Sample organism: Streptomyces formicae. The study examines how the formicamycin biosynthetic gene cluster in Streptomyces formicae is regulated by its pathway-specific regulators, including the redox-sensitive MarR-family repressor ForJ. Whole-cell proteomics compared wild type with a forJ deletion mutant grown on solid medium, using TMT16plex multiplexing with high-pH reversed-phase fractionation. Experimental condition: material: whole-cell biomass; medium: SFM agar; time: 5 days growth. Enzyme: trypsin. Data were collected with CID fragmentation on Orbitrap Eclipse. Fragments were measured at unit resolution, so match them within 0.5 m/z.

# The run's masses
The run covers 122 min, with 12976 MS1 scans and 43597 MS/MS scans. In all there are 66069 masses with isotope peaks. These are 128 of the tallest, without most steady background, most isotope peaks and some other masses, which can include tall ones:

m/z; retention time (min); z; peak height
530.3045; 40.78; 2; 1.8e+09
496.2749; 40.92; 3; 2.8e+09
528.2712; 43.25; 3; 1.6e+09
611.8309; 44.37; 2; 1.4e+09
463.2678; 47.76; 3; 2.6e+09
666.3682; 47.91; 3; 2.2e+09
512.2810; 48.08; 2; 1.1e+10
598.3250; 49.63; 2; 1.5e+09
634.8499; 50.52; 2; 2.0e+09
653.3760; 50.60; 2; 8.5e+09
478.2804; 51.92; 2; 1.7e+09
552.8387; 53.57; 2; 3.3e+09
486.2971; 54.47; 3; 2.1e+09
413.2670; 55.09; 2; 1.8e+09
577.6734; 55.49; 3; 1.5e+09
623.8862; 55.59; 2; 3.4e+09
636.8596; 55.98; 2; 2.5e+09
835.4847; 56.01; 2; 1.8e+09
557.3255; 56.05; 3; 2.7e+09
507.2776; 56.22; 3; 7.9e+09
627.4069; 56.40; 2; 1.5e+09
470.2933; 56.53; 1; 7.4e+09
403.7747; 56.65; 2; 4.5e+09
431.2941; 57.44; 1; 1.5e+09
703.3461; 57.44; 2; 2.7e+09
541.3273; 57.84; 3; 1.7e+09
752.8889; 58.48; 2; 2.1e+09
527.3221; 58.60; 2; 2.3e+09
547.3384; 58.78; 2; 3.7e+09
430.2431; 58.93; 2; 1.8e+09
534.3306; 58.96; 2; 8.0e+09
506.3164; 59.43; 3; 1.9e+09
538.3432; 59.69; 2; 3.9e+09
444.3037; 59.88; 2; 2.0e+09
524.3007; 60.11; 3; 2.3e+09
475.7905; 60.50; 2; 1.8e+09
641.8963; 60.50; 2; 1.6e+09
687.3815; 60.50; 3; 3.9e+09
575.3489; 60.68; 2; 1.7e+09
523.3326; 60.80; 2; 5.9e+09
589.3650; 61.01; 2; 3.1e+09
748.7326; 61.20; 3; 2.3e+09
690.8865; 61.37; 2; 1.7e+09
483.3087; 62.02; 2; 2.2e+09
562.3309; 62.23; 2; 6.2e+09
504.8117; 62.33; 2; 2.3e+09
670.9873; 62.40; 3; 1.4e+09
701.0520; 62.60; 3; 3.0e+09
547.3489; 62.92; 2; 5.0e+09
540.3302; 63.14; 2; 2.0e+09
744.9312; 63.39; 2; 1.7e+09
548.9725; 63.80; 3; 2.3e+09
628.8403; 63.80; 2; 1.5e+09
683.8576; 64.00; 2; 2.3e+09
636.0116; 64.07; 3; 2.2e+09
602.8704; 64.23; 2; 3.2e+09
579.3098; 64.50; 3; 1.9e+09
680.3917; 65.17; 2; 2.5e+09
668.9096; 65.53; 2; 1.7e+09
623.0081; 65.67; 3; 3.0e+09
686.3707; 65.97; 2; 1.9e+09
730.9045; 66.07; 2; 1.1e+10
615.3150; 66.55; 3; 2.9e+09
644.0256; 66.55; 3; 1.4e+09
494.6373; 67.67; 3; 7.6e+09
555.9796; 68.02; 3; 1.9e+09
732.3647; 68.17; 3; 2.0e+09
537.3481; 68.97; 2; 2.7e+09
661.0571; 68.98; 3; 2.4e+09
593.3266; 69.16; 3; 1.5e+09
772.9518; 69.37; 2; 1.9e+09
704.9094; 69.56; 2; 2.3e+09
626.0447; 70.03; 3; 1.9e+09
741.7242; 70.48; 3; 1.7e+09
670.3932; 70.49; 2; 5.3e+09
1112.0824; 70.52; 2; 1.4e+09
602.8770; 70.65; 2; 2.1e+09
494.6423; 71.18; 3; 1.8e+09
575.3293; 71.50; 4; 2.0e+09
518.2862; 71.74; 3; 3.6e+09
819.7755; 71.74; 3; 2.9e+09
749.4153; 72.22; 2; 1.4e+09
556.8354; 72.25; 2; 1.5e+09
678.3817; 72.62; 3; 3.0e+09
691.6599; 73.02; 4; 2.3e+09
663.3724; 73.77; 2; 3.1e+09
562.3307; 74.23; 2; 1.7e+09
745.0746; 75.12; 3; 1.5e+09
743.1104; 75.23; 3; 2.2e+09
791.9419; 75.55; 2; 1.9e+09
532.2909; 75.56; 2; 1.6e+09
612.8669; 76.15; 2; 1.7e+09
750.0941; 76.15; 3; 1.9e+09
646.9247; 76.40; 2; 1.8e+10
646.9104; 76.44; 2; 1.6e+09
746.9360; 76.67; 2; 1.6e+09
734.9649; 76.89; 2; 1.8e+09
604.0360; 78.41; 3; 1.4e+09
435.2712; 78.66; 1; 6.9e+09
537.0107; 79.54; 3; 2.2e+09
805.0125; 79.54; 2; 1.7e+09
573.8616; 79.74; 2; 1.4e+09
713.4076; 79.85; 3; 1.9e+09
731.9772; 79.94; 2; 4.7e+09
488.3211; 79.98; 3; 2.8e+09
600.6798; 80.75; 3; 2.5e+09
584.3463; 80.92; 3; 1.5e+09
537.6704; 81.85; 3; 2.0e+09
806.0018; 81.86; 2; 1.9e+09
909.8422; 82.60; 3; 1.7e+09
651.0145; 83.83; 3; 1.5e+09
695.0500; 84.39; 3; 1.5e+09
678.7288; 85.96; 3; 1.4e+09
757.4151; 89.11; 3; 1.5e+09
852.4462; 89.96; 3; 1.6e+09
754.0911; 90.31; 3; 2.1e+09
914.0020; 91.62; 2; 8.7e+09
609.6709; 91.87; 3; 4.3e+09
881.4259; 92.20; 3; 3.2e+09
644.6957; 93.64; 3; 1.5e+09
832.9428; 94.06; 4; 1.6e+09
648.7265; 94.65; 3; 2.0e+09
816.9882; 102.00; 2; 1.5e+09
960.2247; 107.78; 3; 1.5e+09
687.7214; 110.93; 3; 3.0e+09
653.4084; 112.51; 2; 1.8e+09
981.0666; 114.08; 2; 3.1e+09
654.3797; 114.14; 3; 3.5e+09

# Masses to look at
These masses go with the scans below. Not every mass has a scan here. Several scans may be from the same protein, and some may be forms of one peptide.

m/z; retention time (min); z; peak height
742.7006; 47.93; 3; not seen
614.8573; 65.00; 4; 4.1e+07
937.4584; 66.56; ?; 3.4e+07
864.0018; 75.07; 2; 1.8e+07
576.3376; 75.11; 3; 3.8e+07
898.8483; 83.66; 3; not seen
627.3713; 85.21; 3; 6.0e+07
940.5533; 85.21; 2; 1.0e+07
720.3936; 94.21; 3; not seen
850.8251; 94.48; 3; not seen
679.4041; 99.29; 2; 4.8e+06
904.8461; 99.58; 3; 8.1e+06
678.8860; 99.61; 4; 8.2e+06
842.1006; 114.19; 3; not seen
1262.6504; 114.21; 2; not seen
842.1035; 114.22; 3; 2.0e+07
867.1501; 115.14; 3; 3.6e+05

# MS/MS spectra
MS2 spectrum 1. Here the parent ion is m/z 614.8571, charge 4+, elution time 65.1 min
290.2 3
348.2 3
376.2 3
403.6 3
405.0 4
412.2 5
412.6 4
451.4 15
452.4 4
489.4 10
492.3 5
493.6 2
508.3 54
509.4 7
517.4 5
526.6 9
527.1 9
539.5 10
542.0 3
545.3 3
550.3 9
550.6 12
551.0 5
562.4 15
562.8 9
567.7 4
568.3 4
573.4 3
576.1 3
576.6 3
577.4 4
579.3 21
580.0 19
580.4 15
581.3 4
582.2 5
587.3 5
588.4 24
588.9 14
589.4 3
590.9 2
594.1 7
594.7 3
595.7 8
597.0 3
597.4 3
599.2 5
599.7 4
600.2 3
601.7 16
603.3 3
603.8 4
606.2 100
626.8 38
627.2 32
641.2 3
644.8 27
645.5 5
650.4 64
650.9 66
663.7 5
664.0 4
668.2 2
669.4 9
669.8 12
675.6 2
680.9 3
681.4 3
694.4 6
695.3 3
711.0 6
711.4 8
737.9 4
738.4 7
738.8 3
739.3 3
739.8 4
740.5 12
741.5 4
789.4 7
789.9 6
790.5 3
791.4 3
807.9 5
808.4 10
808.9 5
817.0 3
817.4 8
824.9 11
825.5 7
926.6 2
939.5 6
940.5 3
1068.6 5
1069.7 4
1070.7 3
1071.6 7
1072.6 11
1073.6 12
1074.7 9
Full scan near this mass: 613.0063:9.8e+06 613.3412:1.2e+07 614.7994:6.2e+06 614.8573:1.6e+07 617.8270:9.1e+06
Putative peptide: [+304.2071]-FGALLGLGLGMGWGATAQK[+304.2071]
Probability: 0.95
Protein: Putative ABC transporter integral membrane protein (KY5_3311c, A0A291Q9F4)
Ions assigned: {"y1": 451.4, "y2": 579.3, "y3": 650.4, "y9++": 627.2, "b3-H2O or y2-NH3": 562.4}

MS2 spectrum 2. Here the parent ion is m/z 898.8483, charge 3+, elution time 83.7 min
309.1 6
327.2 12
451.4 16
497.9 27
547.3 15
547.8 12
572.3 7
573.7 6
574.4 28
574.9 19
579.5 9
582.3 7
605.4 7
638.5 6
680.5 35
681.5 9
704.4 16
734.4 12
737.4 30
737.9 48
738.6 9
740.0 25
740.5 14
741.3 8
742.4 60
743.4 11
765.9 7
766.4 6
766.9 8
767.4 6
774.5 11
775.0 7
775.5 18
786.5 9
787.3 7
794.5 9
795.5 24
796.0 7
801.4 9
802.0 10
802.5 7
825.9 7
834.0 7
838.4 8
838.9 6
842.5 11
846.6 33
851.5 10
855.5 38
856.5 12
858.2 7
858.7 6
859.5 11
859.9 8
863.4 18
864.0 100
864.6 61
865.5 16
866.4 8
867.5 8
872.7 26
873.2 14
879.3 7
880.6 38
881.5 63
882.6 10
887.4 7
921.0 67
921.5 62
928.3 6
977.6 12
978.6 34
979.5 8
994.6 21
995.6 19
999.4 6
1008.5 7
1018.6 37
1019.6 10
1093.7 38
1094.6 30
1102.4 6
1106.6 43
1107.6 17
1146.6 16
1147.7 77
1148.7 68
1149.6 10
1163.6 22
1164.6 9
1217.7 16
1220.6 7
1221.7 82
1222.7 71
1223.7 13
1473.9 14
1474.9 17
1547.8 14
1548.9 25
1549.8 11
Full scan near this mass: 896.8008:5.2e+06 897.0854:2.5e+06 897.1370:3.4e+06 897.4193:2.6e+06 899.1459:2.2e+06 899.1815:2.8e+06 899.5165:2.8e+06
Putative peptide: [+304.2071]-SVGADFIVQPTQPGISITQK[+304.2071]
Probability: 0.99
Protein: Putative ABC transporter integral membrane protein (KY5_3311c, A0A291Q9F4)
Ions assigned: {"y1": 451.4, "y2": 579.5, "y3": 680.5, "y5": 880.6, "y8": 1147.7, "y8++": 574.4, "y9++": 638.5, "y11": 1473.9, "y11++": 737.4, "y12++": 802.0, "b5": 734.4, "b6": 881.5, "b7": 994.6, "b8": 1093.7, "b9": 1221.7, "b12": 1547.8, "b12++": 774.5, "y4-H2O": 775.5, "b6-H2O or y5-NH3": 863.4, "y3 iso1": 681.5, "b6 iso1": 882.6, "b8 iso1": 1094.6, "y8 iso1": 1148.7, "b9 iso1": 1222.7}

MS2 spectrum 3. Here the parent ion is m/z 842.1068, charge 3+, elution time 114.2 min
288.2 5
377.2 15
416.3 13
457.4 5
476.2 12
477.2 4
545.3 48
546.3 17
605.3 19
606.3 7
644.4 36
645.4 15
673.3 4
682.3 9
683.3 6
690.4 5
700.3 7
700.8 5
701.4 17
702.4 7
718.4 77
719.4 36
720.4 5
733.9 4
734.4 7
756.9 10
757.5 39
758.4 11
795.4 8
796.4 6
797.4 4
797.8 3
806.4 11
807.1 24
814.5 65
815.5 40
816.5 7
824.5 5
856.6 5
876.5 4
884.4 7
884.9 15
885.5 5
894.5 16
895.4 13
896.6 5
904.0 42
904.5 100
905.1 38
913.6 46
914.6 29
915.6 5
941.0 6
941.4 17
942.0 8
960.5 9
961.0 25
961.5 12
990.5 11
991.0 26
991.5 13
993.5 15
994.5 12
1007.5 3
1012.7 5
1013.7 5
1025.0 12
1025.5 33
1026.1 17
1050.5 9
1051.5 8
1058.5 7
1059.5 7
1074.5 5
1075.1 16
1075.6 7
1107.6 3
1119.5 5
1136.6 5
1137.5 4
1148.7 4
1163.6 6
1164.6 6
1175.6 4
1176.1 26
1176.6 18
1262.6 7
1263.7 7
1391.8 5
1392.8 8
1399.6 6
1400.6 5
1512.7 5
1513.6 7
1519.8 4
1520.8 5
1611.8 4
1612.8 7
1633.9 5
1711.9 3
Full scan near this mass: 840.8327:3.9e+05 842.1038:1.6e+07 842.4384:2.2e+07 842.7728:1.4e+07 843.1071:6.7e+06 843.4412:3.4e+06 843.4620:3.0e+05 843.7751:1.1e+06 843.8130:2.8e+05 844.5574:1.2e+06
Putative peptide: NDFVELPENPEDLVVGLVEQLR
Probability: 0.90
Protein: Succinate dehydrogenase flavoprotein subunit (KY5_4959c, A0A291QEP0)
Ions assigned: {"y2": 288.2, "y3": 416.3, "y4": 545.3, "y5": 644.4, "y6": 757.5, "y7": 814.5, "y8": 913.6, "y8++": 457.4, "y9": 1012.7, "y13++": 733.9, "y16++": 904.0, "y17++": 961.0, "y18++": 1025.5, "y19++": 1074.5, "b3": 377.2, "b4": 476.2, "b5": 605.3, "b6": 718.4, "b9": 1058.5, "b12": 1399.6, "b13": 1512.7, "b13++": 756.9, "b14": 1611.8, "b14++": 806.4, "b17++": 941.4, "b18++": 990.5, "b21++": 1176.1, "b6-NH3": 701.4, "a6": 690.4, "b4 iso1": 477.2, "y4 iso1": 546.3, "b5 iso1": 606.3, "y5 iso1": 645.4, "b6-NH3 iso1": 702.4, "b6 iso1": 719.4, "y6 iso1": 758.4, "y8 iso1": 914.6, "b12 iso1": 1400.6}

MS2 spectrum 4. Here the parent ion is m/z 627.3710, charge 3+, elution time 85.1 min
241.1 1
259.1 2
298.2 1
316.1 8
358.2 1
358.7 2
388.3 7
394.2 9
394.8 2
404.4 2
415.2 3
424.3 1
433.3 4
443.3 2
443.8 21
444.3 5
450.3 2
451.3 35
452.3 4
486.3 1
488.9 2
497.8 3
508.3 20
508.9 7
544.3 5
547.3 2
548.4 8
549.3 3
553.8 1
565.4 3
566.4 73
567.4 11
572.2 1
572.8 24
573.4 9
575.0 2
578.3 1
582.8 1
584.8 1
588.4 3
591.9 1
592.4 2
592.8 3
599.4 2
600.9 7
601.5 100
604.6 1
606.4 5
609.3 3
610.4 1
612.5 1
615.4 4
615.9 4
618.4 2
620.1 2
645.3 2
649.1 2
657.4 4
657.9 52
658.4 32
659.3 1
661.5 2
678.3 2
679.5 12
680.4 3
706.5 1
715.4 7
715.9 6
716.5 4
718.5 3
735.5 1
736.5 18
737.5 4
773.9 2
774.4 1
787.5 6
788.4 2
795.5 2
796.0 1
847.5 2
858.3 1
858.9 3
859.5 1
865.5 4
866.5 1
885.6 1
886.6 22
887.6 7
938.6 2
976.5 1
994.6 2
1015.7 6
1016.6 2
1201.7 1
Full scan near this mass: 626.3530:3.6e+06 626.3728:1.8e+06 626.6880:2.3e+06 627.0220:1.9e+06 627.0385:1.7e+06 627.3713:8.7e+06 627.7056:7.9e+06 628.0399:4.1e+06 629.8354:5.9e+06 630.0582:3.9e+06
Putative peptide: [+304.2071]-VALQAVEEGLDK[+304.2071]
Probability: 0.99
Protein: 3-isopropylmalate dehydratase large subunit (leuC, A0ABY3WIP8)
Ions assigned: {"y1": 451.3, "y2": 566.4, "y3": 679.5, "y4": 736.5, "y5": 865.5, "y6++": 497.8, "b3": 588.4, "b5": 787.5, "b5++": 394.2, "b6": 886.6, "b6++": 443.8, "b7": 1015.7, "b7++": 508.3, "b8++": 572.8, "b9++": 601.5, "b10++": 657.9, "b11++": 715.4, "y2-H2O": 548.4, "y4-H2O": 718.5, "b9-H2O++": 592.4, "y1 iso1": 452.3, "y2 iso1": 567.4, "y3 iso1": 680.4, "y4 iso1": 737.5, "b5 iso1": 788.4, "y5 iso1": 866.5, "b6 iso1": 887.6, "b7 iso1": 1016.6}

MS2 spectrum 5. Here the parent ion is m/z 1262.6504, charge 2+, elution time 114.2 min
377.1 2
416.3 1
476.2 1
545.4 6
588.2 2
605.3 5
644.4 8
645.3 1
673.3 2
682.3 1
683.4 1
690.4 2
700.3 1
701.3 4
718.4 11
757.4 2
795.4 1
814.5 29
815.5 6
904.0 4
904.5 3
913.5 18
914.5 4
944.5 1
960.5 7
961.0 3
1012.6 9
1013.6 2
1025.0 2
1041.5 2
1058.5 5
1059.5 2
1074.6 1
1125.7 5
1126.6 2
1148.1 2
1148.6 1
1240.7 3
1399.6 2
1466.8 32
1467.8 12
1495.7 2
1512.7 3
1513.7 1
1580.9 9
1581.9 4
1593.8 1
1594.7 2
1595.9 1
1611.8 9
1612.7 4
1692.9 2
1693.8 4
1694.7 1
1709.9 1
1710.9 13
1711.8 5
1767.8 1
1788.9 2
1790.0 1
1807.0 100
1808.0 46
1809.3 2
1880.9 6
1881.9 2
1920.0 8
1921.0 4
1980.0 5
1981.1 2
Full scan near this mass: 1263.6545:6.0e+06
Same neutral mass as scan 3, in a different charge state and at about the same time. Recurring here: scan 3's y4, y5, y6, y7, y8, y9, y16++ and y17++.
Putative peptide: NDFVELPENPEDLVVGLVEQLR
Probability: 0.99
Protein: Succinate dehydrogenase flavoprotein subunit (KY5_4959c, A0A291QEP0)
Ions assigned: {"y3": 416.3, "y4": 545.4, "y5": 644.4, "y6": 757.4, "y7": 814.5, "y8": 913.5, "y9": 1012.6, "y10": 1125.7, "y11": 1240.7, "y13": 1466.8, "y14": 1580.9, "y16": 1807.0, "y16++": 904.0, "y17": 1920.0, "y17++": 960.5, "b3": 377.1, "b4": 476.2, "b5": 605.3, "b6": 718.4, "b8": 944.5, "b9": 1058.5, "b12": 1399.6, "b13": 1512.7, "b14": 1611.8, "b15": 1710.9, "b17": 1880.9, "b18": 1980.0, "b5-NH3": 588.2, "b6-H2O": 700.3, "b6-NH3": 701.3, "b9-NH3": 1041.5, "b13-NH3": 1495.7, "b14-H2O": 1593.8, "b14-NH3": 1594.7, "b15-NH3": 1693.8, "y5 iso1": 645.3, "y8 iso1": 914.5, "y9 iso1": 1013.6, "b9 iso1": 1059.5, "y10 iso1": 1126.6, "y13 iso1": 1467.8, "b13 iso1": 1513.7, "y14 iso1": 1581.9, "b14-NH3 iso1": 1595.9, "b14 iso1": 1612.7, "b15-NH3 iso1": 1694.7, "b15 iso1": 1711.8, "y16 iso1": 1808.0, "b17 iso1": 1881.9, "y17 iso1": 1921.0, "b18 iso1": 1981.1}

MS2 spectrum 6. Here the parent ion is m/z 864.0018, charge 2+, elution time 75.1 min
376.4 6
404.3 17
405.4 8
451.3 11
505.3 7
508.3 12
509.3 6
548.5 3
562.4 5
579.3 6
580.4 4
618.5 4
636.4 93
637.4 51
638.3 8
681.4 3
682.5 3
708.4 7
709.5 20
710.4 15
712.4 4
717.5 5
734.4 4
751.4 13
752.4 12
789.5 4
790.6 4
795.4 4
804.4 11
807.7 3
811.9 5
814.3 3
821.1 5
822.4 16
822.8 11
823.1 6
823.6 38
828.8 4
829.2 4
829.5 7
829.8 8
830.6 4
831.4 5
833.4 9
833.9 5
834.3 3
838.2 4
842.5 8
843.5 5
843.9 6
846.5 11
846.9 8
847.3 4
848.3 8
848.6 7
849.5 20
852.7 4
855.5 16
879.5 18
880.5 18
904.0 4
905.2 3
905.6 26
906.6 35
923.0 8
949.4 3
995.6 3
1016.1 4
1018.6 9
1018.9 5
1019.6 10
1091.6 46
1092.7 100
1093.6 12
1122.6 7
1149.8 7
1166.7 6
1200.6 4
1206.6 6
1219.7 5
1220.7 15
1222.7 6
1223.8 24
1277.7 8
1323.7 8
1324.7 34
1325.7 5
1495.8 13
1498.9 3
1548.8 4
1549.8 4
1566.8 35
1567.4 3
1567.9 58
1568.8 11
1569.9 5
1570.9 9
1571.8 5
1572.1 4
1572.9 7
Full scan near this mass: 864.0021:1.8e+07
Putative peptide: [+304.2071]-VTGFLGPN[+0.9840]GAGK[+304.2071]
Probability: 0.99
Protein: Putative ABC transporter ATP-binding protein (KY5_0647, A0A291Q2E5)
Ions assigned: {"y1": 451.3, "y2": 508.3, "y3": 579.3, "y4": 636.4, "y5": 751.4, "y7": 905.6, "y8": 1018.6, "y10": 1222.7, "y11": 1323.7, "b1": 404.3, "b2": 505.3, "b4": 709.5, "b5": 822.4, "b6": 879.5, "b8": 1091.6, "b10": 1219.7, "y4-H2O": 618.5, "y5-NH3": 734.4, "y6-NH3": 831.4, "b5-H2O": 804.4, "a1": 376.4, "a4": 681.4, "y4 iso1": 637.4}

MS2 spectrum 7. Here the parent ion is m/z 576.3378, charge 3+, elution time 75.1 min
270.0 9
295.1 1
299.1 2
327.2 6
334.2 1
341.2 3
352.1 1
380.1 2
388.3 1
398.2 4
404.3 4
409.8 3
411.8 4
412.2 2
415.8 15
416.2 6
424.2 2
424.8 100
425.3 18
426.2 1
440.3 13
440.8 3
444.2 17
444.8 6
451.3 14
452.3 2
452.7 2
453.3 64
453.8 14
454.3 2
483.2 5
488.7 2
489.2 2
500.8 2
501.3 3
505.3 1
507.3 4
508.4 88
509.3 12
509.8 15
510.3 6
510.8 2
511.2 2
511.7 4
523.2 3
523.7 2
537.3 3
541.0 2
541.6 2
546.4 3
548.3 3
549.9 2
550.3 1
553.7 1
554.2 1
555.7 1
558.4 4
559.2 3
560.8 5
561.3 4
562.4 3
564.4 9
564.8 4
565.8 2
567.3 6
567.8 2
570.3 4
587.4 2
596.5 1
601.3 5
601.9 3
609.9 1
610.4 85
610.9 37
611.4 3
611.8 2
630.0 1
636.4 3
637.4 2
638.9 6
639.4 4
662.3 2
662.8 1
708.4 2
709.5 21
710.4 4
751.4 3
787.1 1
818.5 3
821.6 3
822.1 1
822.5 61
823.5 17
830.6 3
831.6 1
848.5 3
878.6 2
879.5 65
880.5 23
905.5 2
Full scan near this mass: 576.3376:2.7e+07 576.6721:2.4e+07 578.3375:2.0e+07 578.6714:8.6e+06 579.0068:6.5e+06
The same neutral mass as scan 6, at another charge and at about the same time. Recurring here: scan 6's b1, b4, b5, b6, y1, y2, y4 and y5.
Putative peptide: [+304.2071]-VTGFLGPN[+0.9840]GAGK[+304.2071]
Probability: 0.95
Protein: Putative ABC transporter ATP-binding protein (KY5_0647, A0A291Q2E5)
Ions assigned: {"y1": 451.3, "y2": 508.4, "y4": 636.4, "y5": 751.4, "y6": 848.5, "y6++": 424.8, "y7++": 453.3, "y8++": 509.8, "b1": 404.3, "b4": 709.5, "b5": 822.5, "b6": 879.5, "b6++": 440.3, "b10++": 610.4, "y1 iso1": 452.3, "y2 iso1": 509.3, "b4 iso1": 710.4, "b5 iso1": 823.5, "b6 iso1": 880.5}

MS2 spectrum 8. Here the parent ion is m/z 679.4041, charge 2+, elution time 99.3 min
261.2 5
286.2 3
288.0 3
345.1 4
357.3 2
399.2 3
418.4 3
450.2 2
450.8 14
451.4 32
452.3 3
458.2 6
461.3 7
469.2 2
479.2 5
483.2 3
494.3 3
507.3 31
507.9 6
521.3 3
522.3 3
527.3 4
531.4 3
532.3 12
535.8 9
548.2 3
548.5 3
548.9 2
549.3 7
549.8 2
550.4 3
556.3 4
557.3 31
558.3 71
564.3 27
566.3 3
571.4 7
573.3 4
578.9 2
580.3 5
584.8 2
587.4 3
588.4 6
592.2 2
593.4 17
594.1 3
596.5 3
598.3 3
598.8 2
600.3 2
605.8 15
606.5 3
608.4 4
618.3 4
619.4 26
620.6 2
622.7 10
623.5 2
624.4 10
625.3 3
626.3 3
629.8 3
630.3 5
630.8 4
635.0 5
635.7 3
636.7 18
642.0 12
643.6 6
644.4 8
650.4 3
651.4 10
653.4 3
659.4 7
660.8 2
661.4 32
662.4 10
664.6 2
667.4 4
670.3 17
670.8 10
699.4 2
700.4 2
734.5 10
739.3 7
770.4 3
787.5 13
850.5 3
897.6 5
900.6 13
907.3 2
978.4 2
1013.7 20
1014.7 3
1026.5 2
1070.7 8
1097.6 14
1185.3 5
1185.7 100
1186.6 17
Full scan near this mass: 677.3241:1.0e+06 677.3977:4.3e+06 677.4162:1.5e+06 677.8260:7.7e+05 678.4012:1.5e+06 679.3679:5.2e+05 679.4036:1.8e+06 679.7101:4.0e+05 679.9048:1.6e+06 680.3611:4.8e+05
Putative peptide: [+304.2071]-LGIAGALLGDPG
Probability: 0.99
Protein: Putative ABC transporter ATP-binding protein (KY5_0647, A0A291Q2E5)
Ions assigned: {"y4": 345.1, "y5": 458.2, "y8": 699.4, "y9": 770.4, "b1": 418.4, "b3": 588.4, "b4": 659.4, "b6": 787.5, "b7": 900.6, "b8": 1013.7, "b9": 1070.7, "b10": 1185.7, "y7-H2O": 624.4, "prec-H2O++": 670.3, "y7-H2O iso1": 625.3, "b8 iso1": 1014.7, "b10 iso1": 1186.6}

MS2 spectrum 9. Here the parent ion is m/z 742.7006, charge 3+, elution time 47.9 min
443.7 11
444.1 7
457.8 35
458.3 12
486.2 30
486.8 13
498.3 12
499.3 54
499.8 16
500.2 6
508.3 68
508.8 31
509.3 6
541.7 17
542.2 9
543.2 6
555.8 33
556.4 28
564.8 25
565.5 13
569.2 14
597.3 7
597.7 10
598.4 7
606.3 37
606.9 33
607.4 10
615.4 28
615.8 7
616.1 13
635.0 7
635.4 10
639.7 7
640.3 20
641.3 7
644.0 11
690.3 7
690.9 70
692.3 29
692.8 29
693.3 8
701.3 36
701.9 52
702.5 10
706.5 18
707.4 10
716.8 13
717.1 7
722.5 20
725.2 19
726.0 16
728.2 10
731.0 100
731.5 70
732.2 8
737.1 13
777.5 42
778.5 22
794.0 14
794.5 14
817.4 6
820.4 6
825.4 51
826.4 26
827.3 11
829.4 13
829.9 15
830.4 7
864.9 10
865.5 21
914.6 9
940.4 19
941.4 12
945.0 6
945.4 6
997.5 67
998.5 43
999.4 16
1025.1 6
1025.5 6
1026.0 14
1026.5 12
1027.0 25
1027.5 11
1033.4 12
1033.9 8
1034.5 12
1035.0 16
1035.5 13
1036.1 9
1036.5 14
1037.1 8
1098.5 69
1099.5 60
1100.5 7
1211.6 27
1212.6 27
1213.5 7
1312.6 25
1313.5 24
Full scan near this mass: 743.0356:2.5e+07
Putative peptide: [+304.2071]-VTSNAHTLTGDGQAAC[+57.0215]YR
Probability: 0.99
Protein: Succinate dehydrogenase flavoprotein subunit (KY5_4959c, A0A291QEP0)
Ions assigned: {"y3": 498.3, "y4": 569.2, "y5": 640.3, "y7": 825.4, "y8": 940.4, "y9": 997.5, "y9++": 499.3, "y10": 1098.5, "y11": 1211.6, "y11++": 606.3, "y12": 1312.6, "b4": 706.5, "b5": 777.5, "b6++": 457.8, "b8++": 564.8, "b9++": 615.4, "b10++": 644.0, "b11++": 701.9, "b13++": 794.0, "b14++": 829.4, "b15++": 864.9, "b16++": 945.0, "b17++": 1026.5, "y11-H2O++": 597.3, "b10-H2O++": 635.0, "b14-H2O++": 820.4, "prec-H2O+++": 737.1, "y5 iso1": 641.3, "b4 iso1": 707.4, "b5 iso1": 778.5, "y7 iso1": 826.4, "y8 iso1": 941.4, "y9 iso1": 998.5, "y10 iso1": 1099.5, "y12 iso1": 1313.5}

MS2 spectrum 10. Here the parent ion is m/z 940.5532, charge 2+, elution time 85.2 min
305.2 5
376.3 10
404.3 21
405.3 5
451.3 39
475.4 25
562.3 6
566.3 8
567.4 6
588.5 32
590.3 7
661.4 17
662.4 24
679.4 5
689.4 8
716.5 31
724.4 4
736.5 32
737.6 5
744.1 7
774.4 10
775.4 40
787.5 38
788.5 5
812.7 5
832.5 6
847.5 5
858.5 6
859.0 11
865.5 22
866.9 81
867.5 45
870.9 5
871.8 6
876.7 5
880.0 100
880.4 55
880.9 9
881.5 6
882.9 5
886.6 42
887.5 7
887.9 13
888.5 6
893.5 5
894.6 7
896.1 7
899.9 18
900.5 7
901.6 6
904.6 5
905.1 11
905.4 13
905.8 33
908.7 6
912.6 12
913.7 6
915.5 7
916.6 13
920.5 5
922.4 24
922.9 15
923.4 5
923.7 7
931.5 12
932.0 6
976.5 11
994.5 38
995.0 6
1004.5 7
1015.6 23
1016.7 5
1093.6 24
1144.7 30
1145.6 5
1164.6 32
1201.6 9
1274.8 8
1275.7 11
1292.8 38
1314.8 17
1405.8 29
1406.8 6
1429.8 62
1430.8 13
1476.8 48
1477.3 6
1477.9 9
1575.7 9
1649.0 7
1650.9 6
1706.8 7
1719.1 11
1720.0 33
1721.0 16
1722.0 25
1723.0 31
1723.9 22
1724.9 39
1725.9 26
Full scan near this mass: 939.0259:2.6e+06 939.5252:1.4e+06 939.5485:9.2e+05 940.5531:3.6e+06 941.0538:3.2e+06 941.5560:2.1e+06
The same neutral mass as scan 4, at another charge and at about the same time. Shared peaks include that scan's b5, b6, b7, y1, y2, y3, y4 and y5.
Putative peptide: [+304.2071]-VALQAVEEGLDK[+304.2071]
Probability: 0.99
Protein: 3-isopropylmalate dehydratase large subunit (leuC, A0ABY3WIP8)
Ions assigned: {"y1": 451.3, "y2": 566.3, "y3": 679.4, "y4": 736.5, "y5": 865.5, "y6": 994.5, "y7": 1093.6, "y8": 1164.6, "y9": 1292.8, "y10": 1405.8, "y11": 1476.8, "b1": 404.3, "b2": 475.4, "b3": 588.5, "b4": 716.5, "b5": 787.5, "b6": 886.6, "b7": 1015.6, "b8": 1144.7, "b9": 1201.6, "b10": 1314.8, "b11": 1429.8, "y3-H2O": 661.4, "y3-NH3": 662.4, "y5-H2O": 847.5, "y6-H2O": 976.5, "y9-NH3": 1275.7, "a1": 376.3, "a6": 858.5, "prec-H2O++": 931.5, "b1 iso1": 405.3, "y4 iso1": 737.6, "b5 iso1": 788.5, "b6 iso1": 887.5, "b7 iso1": 1016.7, "b8 iso1": 1145.6, "y10 iso1": 1406.8, "b11 iso1": 1430.8}

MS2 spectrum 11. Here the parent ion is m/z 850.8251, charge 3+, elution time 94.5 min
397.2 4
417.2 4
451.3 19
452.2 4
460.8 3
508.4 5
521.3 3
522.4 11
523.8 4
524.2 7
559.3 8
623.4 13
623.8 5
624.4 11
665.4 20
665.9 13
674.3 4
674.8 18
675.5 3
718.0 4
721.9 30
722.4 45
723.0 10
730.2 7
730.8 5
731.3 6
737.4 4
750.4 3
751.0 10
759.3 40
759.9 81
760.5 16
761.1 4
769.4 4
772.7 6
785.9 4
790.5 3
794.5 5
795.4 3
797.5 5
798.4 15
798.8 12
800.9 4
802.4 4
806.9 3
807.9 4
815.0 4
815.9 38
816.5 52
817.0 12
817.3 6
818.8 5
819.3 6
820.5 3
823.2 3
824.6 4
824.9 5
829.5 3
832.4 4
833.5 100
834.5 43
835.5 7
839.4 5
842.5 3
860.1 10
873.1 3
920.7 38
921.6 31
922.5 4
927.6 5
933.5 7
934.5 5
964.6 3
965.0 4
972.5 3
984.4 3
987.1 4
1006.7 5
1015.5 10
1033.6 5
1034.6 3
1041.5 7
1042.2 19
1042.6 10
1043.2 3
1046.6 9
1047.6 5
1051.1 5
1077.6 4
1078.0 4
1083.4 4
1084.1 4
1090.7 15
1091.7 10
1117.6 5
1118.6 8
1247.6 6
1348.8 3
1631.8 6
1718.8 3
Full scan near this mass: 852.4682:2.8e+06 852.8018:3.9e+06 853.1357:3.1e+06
Putative peptide: [+304.2071]-GLNNTEIAETLGLSPLTAK[+304.2071]
Probability: 0.99
Protein: DNA-binding response regulator, LuxR family (KY5_2639c, A0A291Q842)
Ions assigned: {"y1": 451.3, "y2": 522.4, "y3": 623.4, "y5": 833.5, "y6": 920.7, "y6++": 460.8, "y7": 1033.6, "y8": 1090.7, "b6": 933.5, "b7": 1046.6, "b8": 1117.6, "b8++": 559.3, "b9++": 623.8, "b10++": 674.8, "b12++": 759.9, "b13++": 815.9, "b16++": 964.6, "b10-H2O++": 665.4, "b11-H2O++": 721.9, "b17++ or y7-H2O": 1015.5, "y1 iso1": 452.2, "y5 iso1": 834.5, "b6 iso1": 934.5, "y7 iso1": 1034.6, "b7 iso1": 1047.6, "y8 iso1": 1091.7}

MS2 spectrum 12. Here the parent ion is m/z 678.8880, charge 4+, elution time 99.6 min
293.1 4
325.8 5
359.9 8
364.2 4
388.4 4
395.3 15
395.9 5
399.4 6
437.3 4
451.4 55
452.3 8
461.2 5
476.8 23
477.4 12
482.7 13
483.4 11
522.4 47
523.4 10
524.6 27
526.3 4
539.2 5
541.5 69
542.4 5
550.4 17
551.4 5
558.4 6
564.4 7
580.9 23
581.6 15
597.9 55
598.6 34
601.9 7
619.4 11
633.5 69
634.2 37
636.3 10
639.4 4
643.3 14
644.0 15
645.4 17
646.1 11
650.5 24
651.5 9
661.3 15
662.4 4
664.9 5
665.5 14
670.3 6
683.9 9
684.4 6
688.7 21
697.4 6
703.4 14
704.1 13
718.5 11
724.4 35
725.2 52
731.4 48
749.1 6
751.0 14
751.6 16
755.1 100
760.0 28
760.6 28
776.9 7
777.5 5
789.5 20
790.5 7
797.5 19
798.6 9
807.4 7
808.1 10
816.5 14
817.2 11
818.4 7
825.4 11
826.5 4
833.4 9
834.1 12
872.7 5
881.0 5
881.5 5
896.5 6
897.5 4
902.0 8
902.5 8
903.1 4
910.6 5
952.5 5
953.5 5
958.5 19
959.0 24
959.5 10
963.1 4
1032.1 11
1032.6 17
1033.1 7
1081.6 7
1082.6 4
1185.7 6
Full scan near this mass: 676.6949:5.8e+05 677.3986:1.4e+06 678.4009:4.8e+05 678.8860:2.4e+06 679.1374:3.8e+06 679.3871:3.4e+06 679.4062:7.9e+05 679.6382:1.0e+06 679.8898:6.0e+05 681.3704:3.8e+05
Putative peptide: [+304.2071]-SAGVVAYELATGEIHIFQAK[+304.2071]
Probability: 0.99
Protein: Succinate dehydrogenase flavoprotein subunit (KY5_4959c, A0A291QEP0)
Ions assigned: {"y1": 451.4, "y2": 522.4, "y3": 650.5, "y3++": 325.8, "y4": 797.5, "y5": 910.6, "y6++": 524.6, "y7++": 580.9, "y8++": 645.4, "y10++": 724.4, "y11++": 760.0, "y12++": 816.5, "y13++": 881.0, "b4": 619.4, "b5": 718.5, "b6": 789.5, "b7": 952.5, "b8": 1081.6, "b8++": 541.5, "b9++": 597.9, "b10++": 633.5, "b11++": 683.9, "b14++": 833.4, "b16++": 958.5, "b17++": 1032.1, "a1": 364.2, "y11-H2O++ or y18+++": 751.0, "y1 iso1": 452.3, "y2 iso1": 523.4, "y3 iso1": 651.5, "b6 iso1": 790.5, "y4 iso1": 798.6, "b8 iso1": 1082.6}

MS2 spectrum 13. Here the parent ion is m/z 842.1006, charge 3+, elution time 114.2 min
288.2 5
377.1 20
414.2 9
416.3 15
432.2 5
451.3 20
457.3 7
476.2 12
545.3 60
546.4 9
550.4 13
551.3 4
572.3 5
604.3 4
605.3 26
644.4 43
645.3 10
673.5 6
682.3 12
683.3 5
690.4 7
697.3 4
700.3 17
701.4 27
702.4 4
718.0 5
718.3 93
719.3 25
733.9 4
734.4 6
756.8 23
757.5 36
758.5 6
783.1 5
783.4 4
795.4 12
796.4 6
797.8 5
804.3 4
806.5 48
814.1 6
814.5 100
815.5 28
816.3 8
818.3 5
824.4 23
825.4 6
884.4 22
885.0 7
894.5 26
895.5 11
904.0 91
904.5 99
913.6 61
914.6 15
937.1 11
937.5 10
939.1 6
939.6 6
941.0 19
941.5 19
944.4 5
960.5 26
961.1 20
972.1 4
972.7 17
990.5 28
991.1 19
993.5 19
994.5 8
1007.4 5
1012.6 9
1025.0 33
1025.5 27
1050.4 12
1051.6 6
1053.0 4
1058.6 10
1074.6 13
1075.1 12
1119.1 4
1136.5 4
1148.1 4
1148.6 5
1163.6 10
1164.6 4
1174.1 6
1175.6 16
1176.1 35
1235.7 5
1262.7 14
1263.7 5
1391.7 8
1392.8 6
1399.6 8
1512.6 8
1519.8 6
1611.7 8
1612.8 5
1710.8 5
Same neutral mass as scan 5, in a different charge state and at about the same time. Shared peaks include that scan's y4, y5, y6, y7, y8, y9, y16++ and y17++.
Putative peptide: NDFVELPENPEDLVVGLVEQLR
Probability: 0.99
Protein: Succinate dehydrogenase flavoprotein subunit (KY5_4959c, A0A291QEP0)
Ions assigned: {"y2": 288.2, "y3": 416.3, "y4": 545.3, "y5": 644.4, "y6": 757.5, "y7": 814.5, "y8": 913.6, "y8++": 457.3, "y9": 1012.6, "y13++": 733.9, "y16++": 904.0, "y17++": 960.5, "y18++": 1025.0, "y19++": 1074.6, "y20++": 1148.1, "b3": 377.1, "b4": 476.2, "b5": 605.3, "b6": 718.3, "b8": 944.4, "b9": 1058.6, "b12": 1399.6, "b13": 1512.6, "b13++": 756.8, "b14": 1611.7, "b14++": 806.5, "b15": 1710.8, "b16++": 884.4, "b17++": 941.0, "b18++": 990.5, "b20++": 1119.1, "b21++": 1175.6, "b6-NH3": 701.4, "a6": 690.4, "b12++ or b6-H2O": 700.3, "y4 iso1": 546.4, "y5 iso1": 645.3, "b6-NH3 iso1": 702.4, "b6 iso1": 719.3, "y6 iso1": 758.5, "y8 iso1": 914.6, "b14 iso1": 1612.8}

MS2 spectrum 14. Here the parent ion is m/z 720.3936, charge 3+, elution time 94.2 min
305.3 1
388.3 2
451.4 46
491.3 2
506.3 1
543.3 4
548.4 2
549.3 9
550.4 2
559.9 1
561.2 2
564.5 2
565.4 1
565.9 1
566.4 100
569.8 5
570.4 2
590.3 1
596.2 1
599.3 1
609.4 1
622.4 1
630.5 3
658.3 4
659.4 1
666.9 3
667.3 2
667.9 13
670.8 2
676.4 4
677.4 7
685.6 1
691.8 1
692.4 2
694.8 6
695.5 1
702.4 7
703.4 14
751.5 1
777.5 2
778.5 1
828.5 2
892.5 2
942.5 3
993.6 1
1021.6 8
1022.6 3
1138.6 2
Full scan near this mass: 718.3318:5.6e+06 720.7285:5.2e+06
Putative peptide: [+304.2071]-VLIFDEPVNGLDPDGVR
Probability: 0.90
Protein: Putative ABC transporter ATP-binding protein (KY5_0647, A0A291Q2E5)
Ions assigned: {"y5": 543.3, "y6": 658.3, "y8": 828.5, "y9": 942.5, "y11": 1138.6, "y11++": 569.8, "b3": 630.5, "b4": 777.5, "b6": 1021.6, "y6 iso1": 659.4, "b4 iso1": 778.5, "b6 iso1": 1022.6}

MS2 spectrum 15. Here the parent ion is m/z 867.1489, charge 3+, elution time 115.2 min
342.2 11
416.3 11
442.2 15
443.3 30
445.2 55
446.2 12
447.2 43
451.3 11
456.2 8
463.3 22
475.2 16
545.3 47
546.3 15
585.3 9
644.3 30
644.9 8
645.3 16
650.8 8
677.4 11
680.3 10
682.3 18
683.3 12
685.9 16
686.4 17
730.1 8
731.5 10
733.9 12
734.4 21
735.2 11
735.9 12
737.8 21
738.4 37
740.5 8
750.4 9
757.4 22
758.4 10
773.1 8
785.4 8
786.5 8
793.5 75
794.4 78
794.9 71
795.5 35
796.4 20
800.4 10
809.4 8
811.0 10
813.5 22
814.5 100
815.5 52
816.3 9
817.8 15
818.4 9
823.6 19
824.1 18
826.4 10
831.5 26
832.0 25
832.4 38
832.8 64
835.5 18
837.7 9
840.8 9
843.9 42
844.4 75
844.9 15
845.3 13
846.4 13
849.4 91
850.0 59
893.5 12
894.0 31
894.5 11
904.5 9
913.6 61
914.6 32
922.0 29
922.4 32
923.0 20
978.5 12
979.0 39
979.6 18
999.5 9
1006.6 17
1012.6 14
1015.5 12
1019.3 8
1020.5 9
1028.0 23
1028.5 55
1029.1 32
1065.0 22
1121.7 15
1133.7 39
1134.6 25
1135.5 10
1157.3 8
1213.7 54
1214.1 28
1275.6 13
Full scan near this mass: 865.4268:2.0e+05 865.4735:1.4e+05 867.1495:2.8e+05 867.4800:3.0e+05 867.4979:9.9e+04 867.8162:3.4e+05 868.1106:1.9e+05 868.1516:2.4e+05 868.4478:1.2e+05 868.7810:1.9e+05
Compared with scan 3, this peptide measures about 75.13 Da heavier. Recurring here: that scan's y3, y4, y5, y6, y7, y8, y9 and y13++. Shifted by that mass, divided by the ion's charge: that scan's b6 to 793.5 (b4 here), b9 to 1133.7 (b7 here), b13++ to 794.4 (b11++ here), b14++ to 844.4 (b12++ here), b17++ to 979.0 (b15++ here).
Putative peptide: [+304.2071]-FVELPENPEDLVVGLVEQLR
Probability: 0.99
Protein: Succinate dehydrogenase flavoprotein subunit (KY5_4959c, A0A291QEP0)
Ions assigned: {"y3": 416.3, "y4": 545.3, "y5": 644.3, "y6": 757.4, "y7": 814.5, "y8": 913.6, "y9": 1012.6, "y13++": 733.9, "b4": 793.5, "b7": 1133.7, "b10++": 737.8, "b11++": 794.4, "b12++": 844.4, "b13++": 893.5, "b14++": 922.4, "b15++": 979.0, "b16++": 1028.5, "b11-H2O++": 785.4, "b19++ or b8-NH3": 1213.7, "y4 iso1": 546.3, "y6 iso1": 758.4, "y7 iso1": 815.5, "y8 iso1": 914.6, "b7 iso1": 1134.6}

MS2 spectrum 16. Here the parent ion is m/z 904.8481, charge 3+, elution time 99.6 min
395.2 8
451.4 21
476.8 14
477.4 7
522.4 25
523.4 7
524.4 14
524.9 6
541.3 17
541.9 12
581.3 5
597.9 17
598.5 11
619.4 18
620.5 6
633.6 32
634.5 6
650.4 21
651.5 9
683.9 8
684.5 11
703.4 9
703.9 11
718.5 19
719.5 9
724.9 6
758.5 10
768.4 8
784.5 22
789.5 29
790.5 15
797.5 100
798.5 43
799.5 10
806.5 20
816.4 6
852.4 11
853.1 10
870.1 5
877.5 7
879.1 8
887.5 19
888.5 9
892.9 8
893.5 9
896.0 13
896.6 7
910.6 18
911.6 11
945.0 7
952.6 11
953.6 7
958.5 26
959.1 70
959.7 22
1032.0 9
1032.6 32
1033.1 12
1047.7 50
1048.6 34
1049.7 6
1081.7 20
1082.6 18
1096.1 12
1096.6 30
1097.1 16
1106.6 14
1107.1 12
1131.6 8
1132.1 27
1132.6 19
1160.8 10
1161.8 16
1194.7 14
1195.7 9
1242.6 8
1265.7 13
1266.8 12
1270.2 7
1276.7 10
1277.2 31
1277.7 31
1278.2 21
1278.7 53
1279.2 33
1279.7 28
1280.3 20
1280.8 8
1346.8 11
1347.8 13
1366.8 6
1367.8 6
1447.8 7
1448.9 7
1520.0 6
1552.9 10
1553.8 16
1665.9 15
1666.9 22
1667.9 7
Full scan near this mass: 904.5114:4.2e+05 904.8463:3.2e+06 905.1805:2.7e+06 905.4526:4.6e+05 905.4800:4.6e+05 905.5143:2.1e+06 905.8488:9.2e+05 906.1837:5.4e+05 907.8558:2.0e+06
The same neutral mass as scan 12, in a different charge state and at about the same time. The peaks in common include scan 12's b16++, y1, y2, y3, y4, y5, y6++ and y12++.
Putative peptide: [+304.2071]-SAGVVAYELATGEIHIFQAK[+304.2071]
Probability: 0.99
Protein: Succinate dehydrogenase flavoprotein subunit (KY5_4959c, A0A291QEP0)
Ions assigned: {"y1": 451.4, "y2": 522.4, "y3": 650.4, "y4": 797.5, "y5": 910.6, "y6++": 524.4, "y7": 1160.8, "y9": 1346.8, "y10": 1447.8, "y12++": 816.4, "y17++": 1097.1, "b4": 619.4, "b5": 718.5, "b6": 789.5, "b7": 952.6, "b8": 1081.7, "b9": 1194.7, "b10": 1265.7, "b10++": 633.6, "b11": 1366.8, "b11++": 683.9, "b13": 1552.9, "b14": 1665.9, "b16++": 958.5, "b17++": 1032.6, "b18++": 1096.1, "b19++": 1131.6, "b12-H2O++": 703.4, "y6 or y16++": 1047.7, "y2 iso1": 523.4, "b4 iso1": 620.5, "y3 iso1": 651.5, "b5 iso1": 719.5, "b6 iso1": 790.5, "y4 iso1": 798.5, "y5 iso1": 911.6, "b9 iso1": 1195.7, "b10 iso1": 1266.8, "b11 iso1": 1367.8, "y10 iso1": 1448.9}

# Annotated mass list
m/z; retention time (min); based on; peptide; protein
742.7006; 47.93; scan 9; [+304.2071]-VTSNAHTLTGDGQAAC[+57.0215]YR; Succinate dehydrogenase flavoprotein subunit (A0A291QEP0)
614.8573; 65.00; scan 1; [+304.2071]-FGALLGLGLGMGWGATAQK[+304.2071]; Putative ABC transporter integral membrane protein (A0A291Q9F4)
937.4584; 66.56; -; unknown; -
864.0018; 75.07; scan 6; [+304.2071]-VTGFLGPN[+0.9840]GAGK[+304.2071]; Putative ABC transporter ATP-binding protein (A0A291Q2E5)
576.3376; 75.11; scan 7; [+304.2071]-VTGFLGPN[+0.9840]GAGK[+304.2071]; Putative ABC transporter ATP-binding protein (A0A291Q2E5)
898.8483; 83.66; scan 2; [+304.2071]-SVGADFIVQPTQPGISITQK[+304.2071]; Putative ABC transporter integral membrane protein (A0A291Q9F4)
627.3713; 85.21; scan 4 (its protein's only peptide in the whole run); [+304.2071]-VALQAVEEGLDK[+304.2071]; leuC (rests on one peptide)
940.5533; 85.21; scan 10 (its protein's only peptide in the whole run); [+304.2071]-VALQAVEEGLDK[+304.2071]; leuC (rests on one peptide)
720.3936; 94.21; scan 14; [+304.2071]-VLIFDEPVNGLDPDGVR; Putative ABC transporter ATP-binding protein (A0A291Q2E5)
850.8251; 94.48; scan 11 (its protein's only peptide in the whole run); [+304.2071]-GLNNTEIAETLGLSPLTAK[+304.2071]; DNA-binding response regulator, LuxR family (A0A291Q842) (rests on one peptide)
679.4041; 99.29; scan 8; [+304.2071]-LGIAGALLGDPG; Putative ABC transporter ATP-binding protein (A0A291Q2E5)
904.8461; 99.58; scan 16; [+304.2071]-SAGVVAYELATGEIHIFQAK[+304.2071]; Succinate dehydrogenase flavoprotein subunit (A0A291QEP0)
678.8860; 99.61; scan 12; [+304.2071]-SAGVVAYELATGEIHIFQAK[+304.2071]; Succinate dehydrogenase flavoprotein subunit (A0A291QEP0)
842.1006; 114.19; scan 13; NDFVELPENPEDLVVGLVEQLR; Succinate dehydrogenase flavoprotein subunit (A0A291QEP0)
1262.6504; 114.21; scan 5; NDFVELPENPEDLVVGLVEQLR; Succinate dehydrogenase flavoprotein subunit (A0A291QEP0)
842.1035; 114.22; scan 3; NDFVELPENPEDLVVGLVEQLR; Succinate dehydrogenase flavoprotein subunit (A0A291QEP0)
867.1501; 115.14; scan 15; [+304.2071]-FVELPENPEDLVVGLVEQLR; Succinate dehydrogenase flavoprotein subunit (A0A291QEP0)

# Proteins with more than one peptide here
- Scans 1 and 2: 2 peptides of Putative ABC transporter integral membrane protein (KY5_3311c, A0A291Q9F4). These scans cover residues 531-550 and 791-809 of its 860 residues.
- Scans 3, 5, 9, 12, 13, 15 and 16: 4 peptides of Succinate dehydrogenase flavoprotein subunit (KY5_4959c, A0A291QEP0). These scans cover residues 177-196, 211-228 and 421-442 of its 584 residues.
- Scans 6, 7, 8 and 14: 3 peptides of Putative ABC transporter ATP-binding protein (KY5_0647, A0A291Q2E5). These scans cover residues 29-40 and 136-164 of its 314 residues.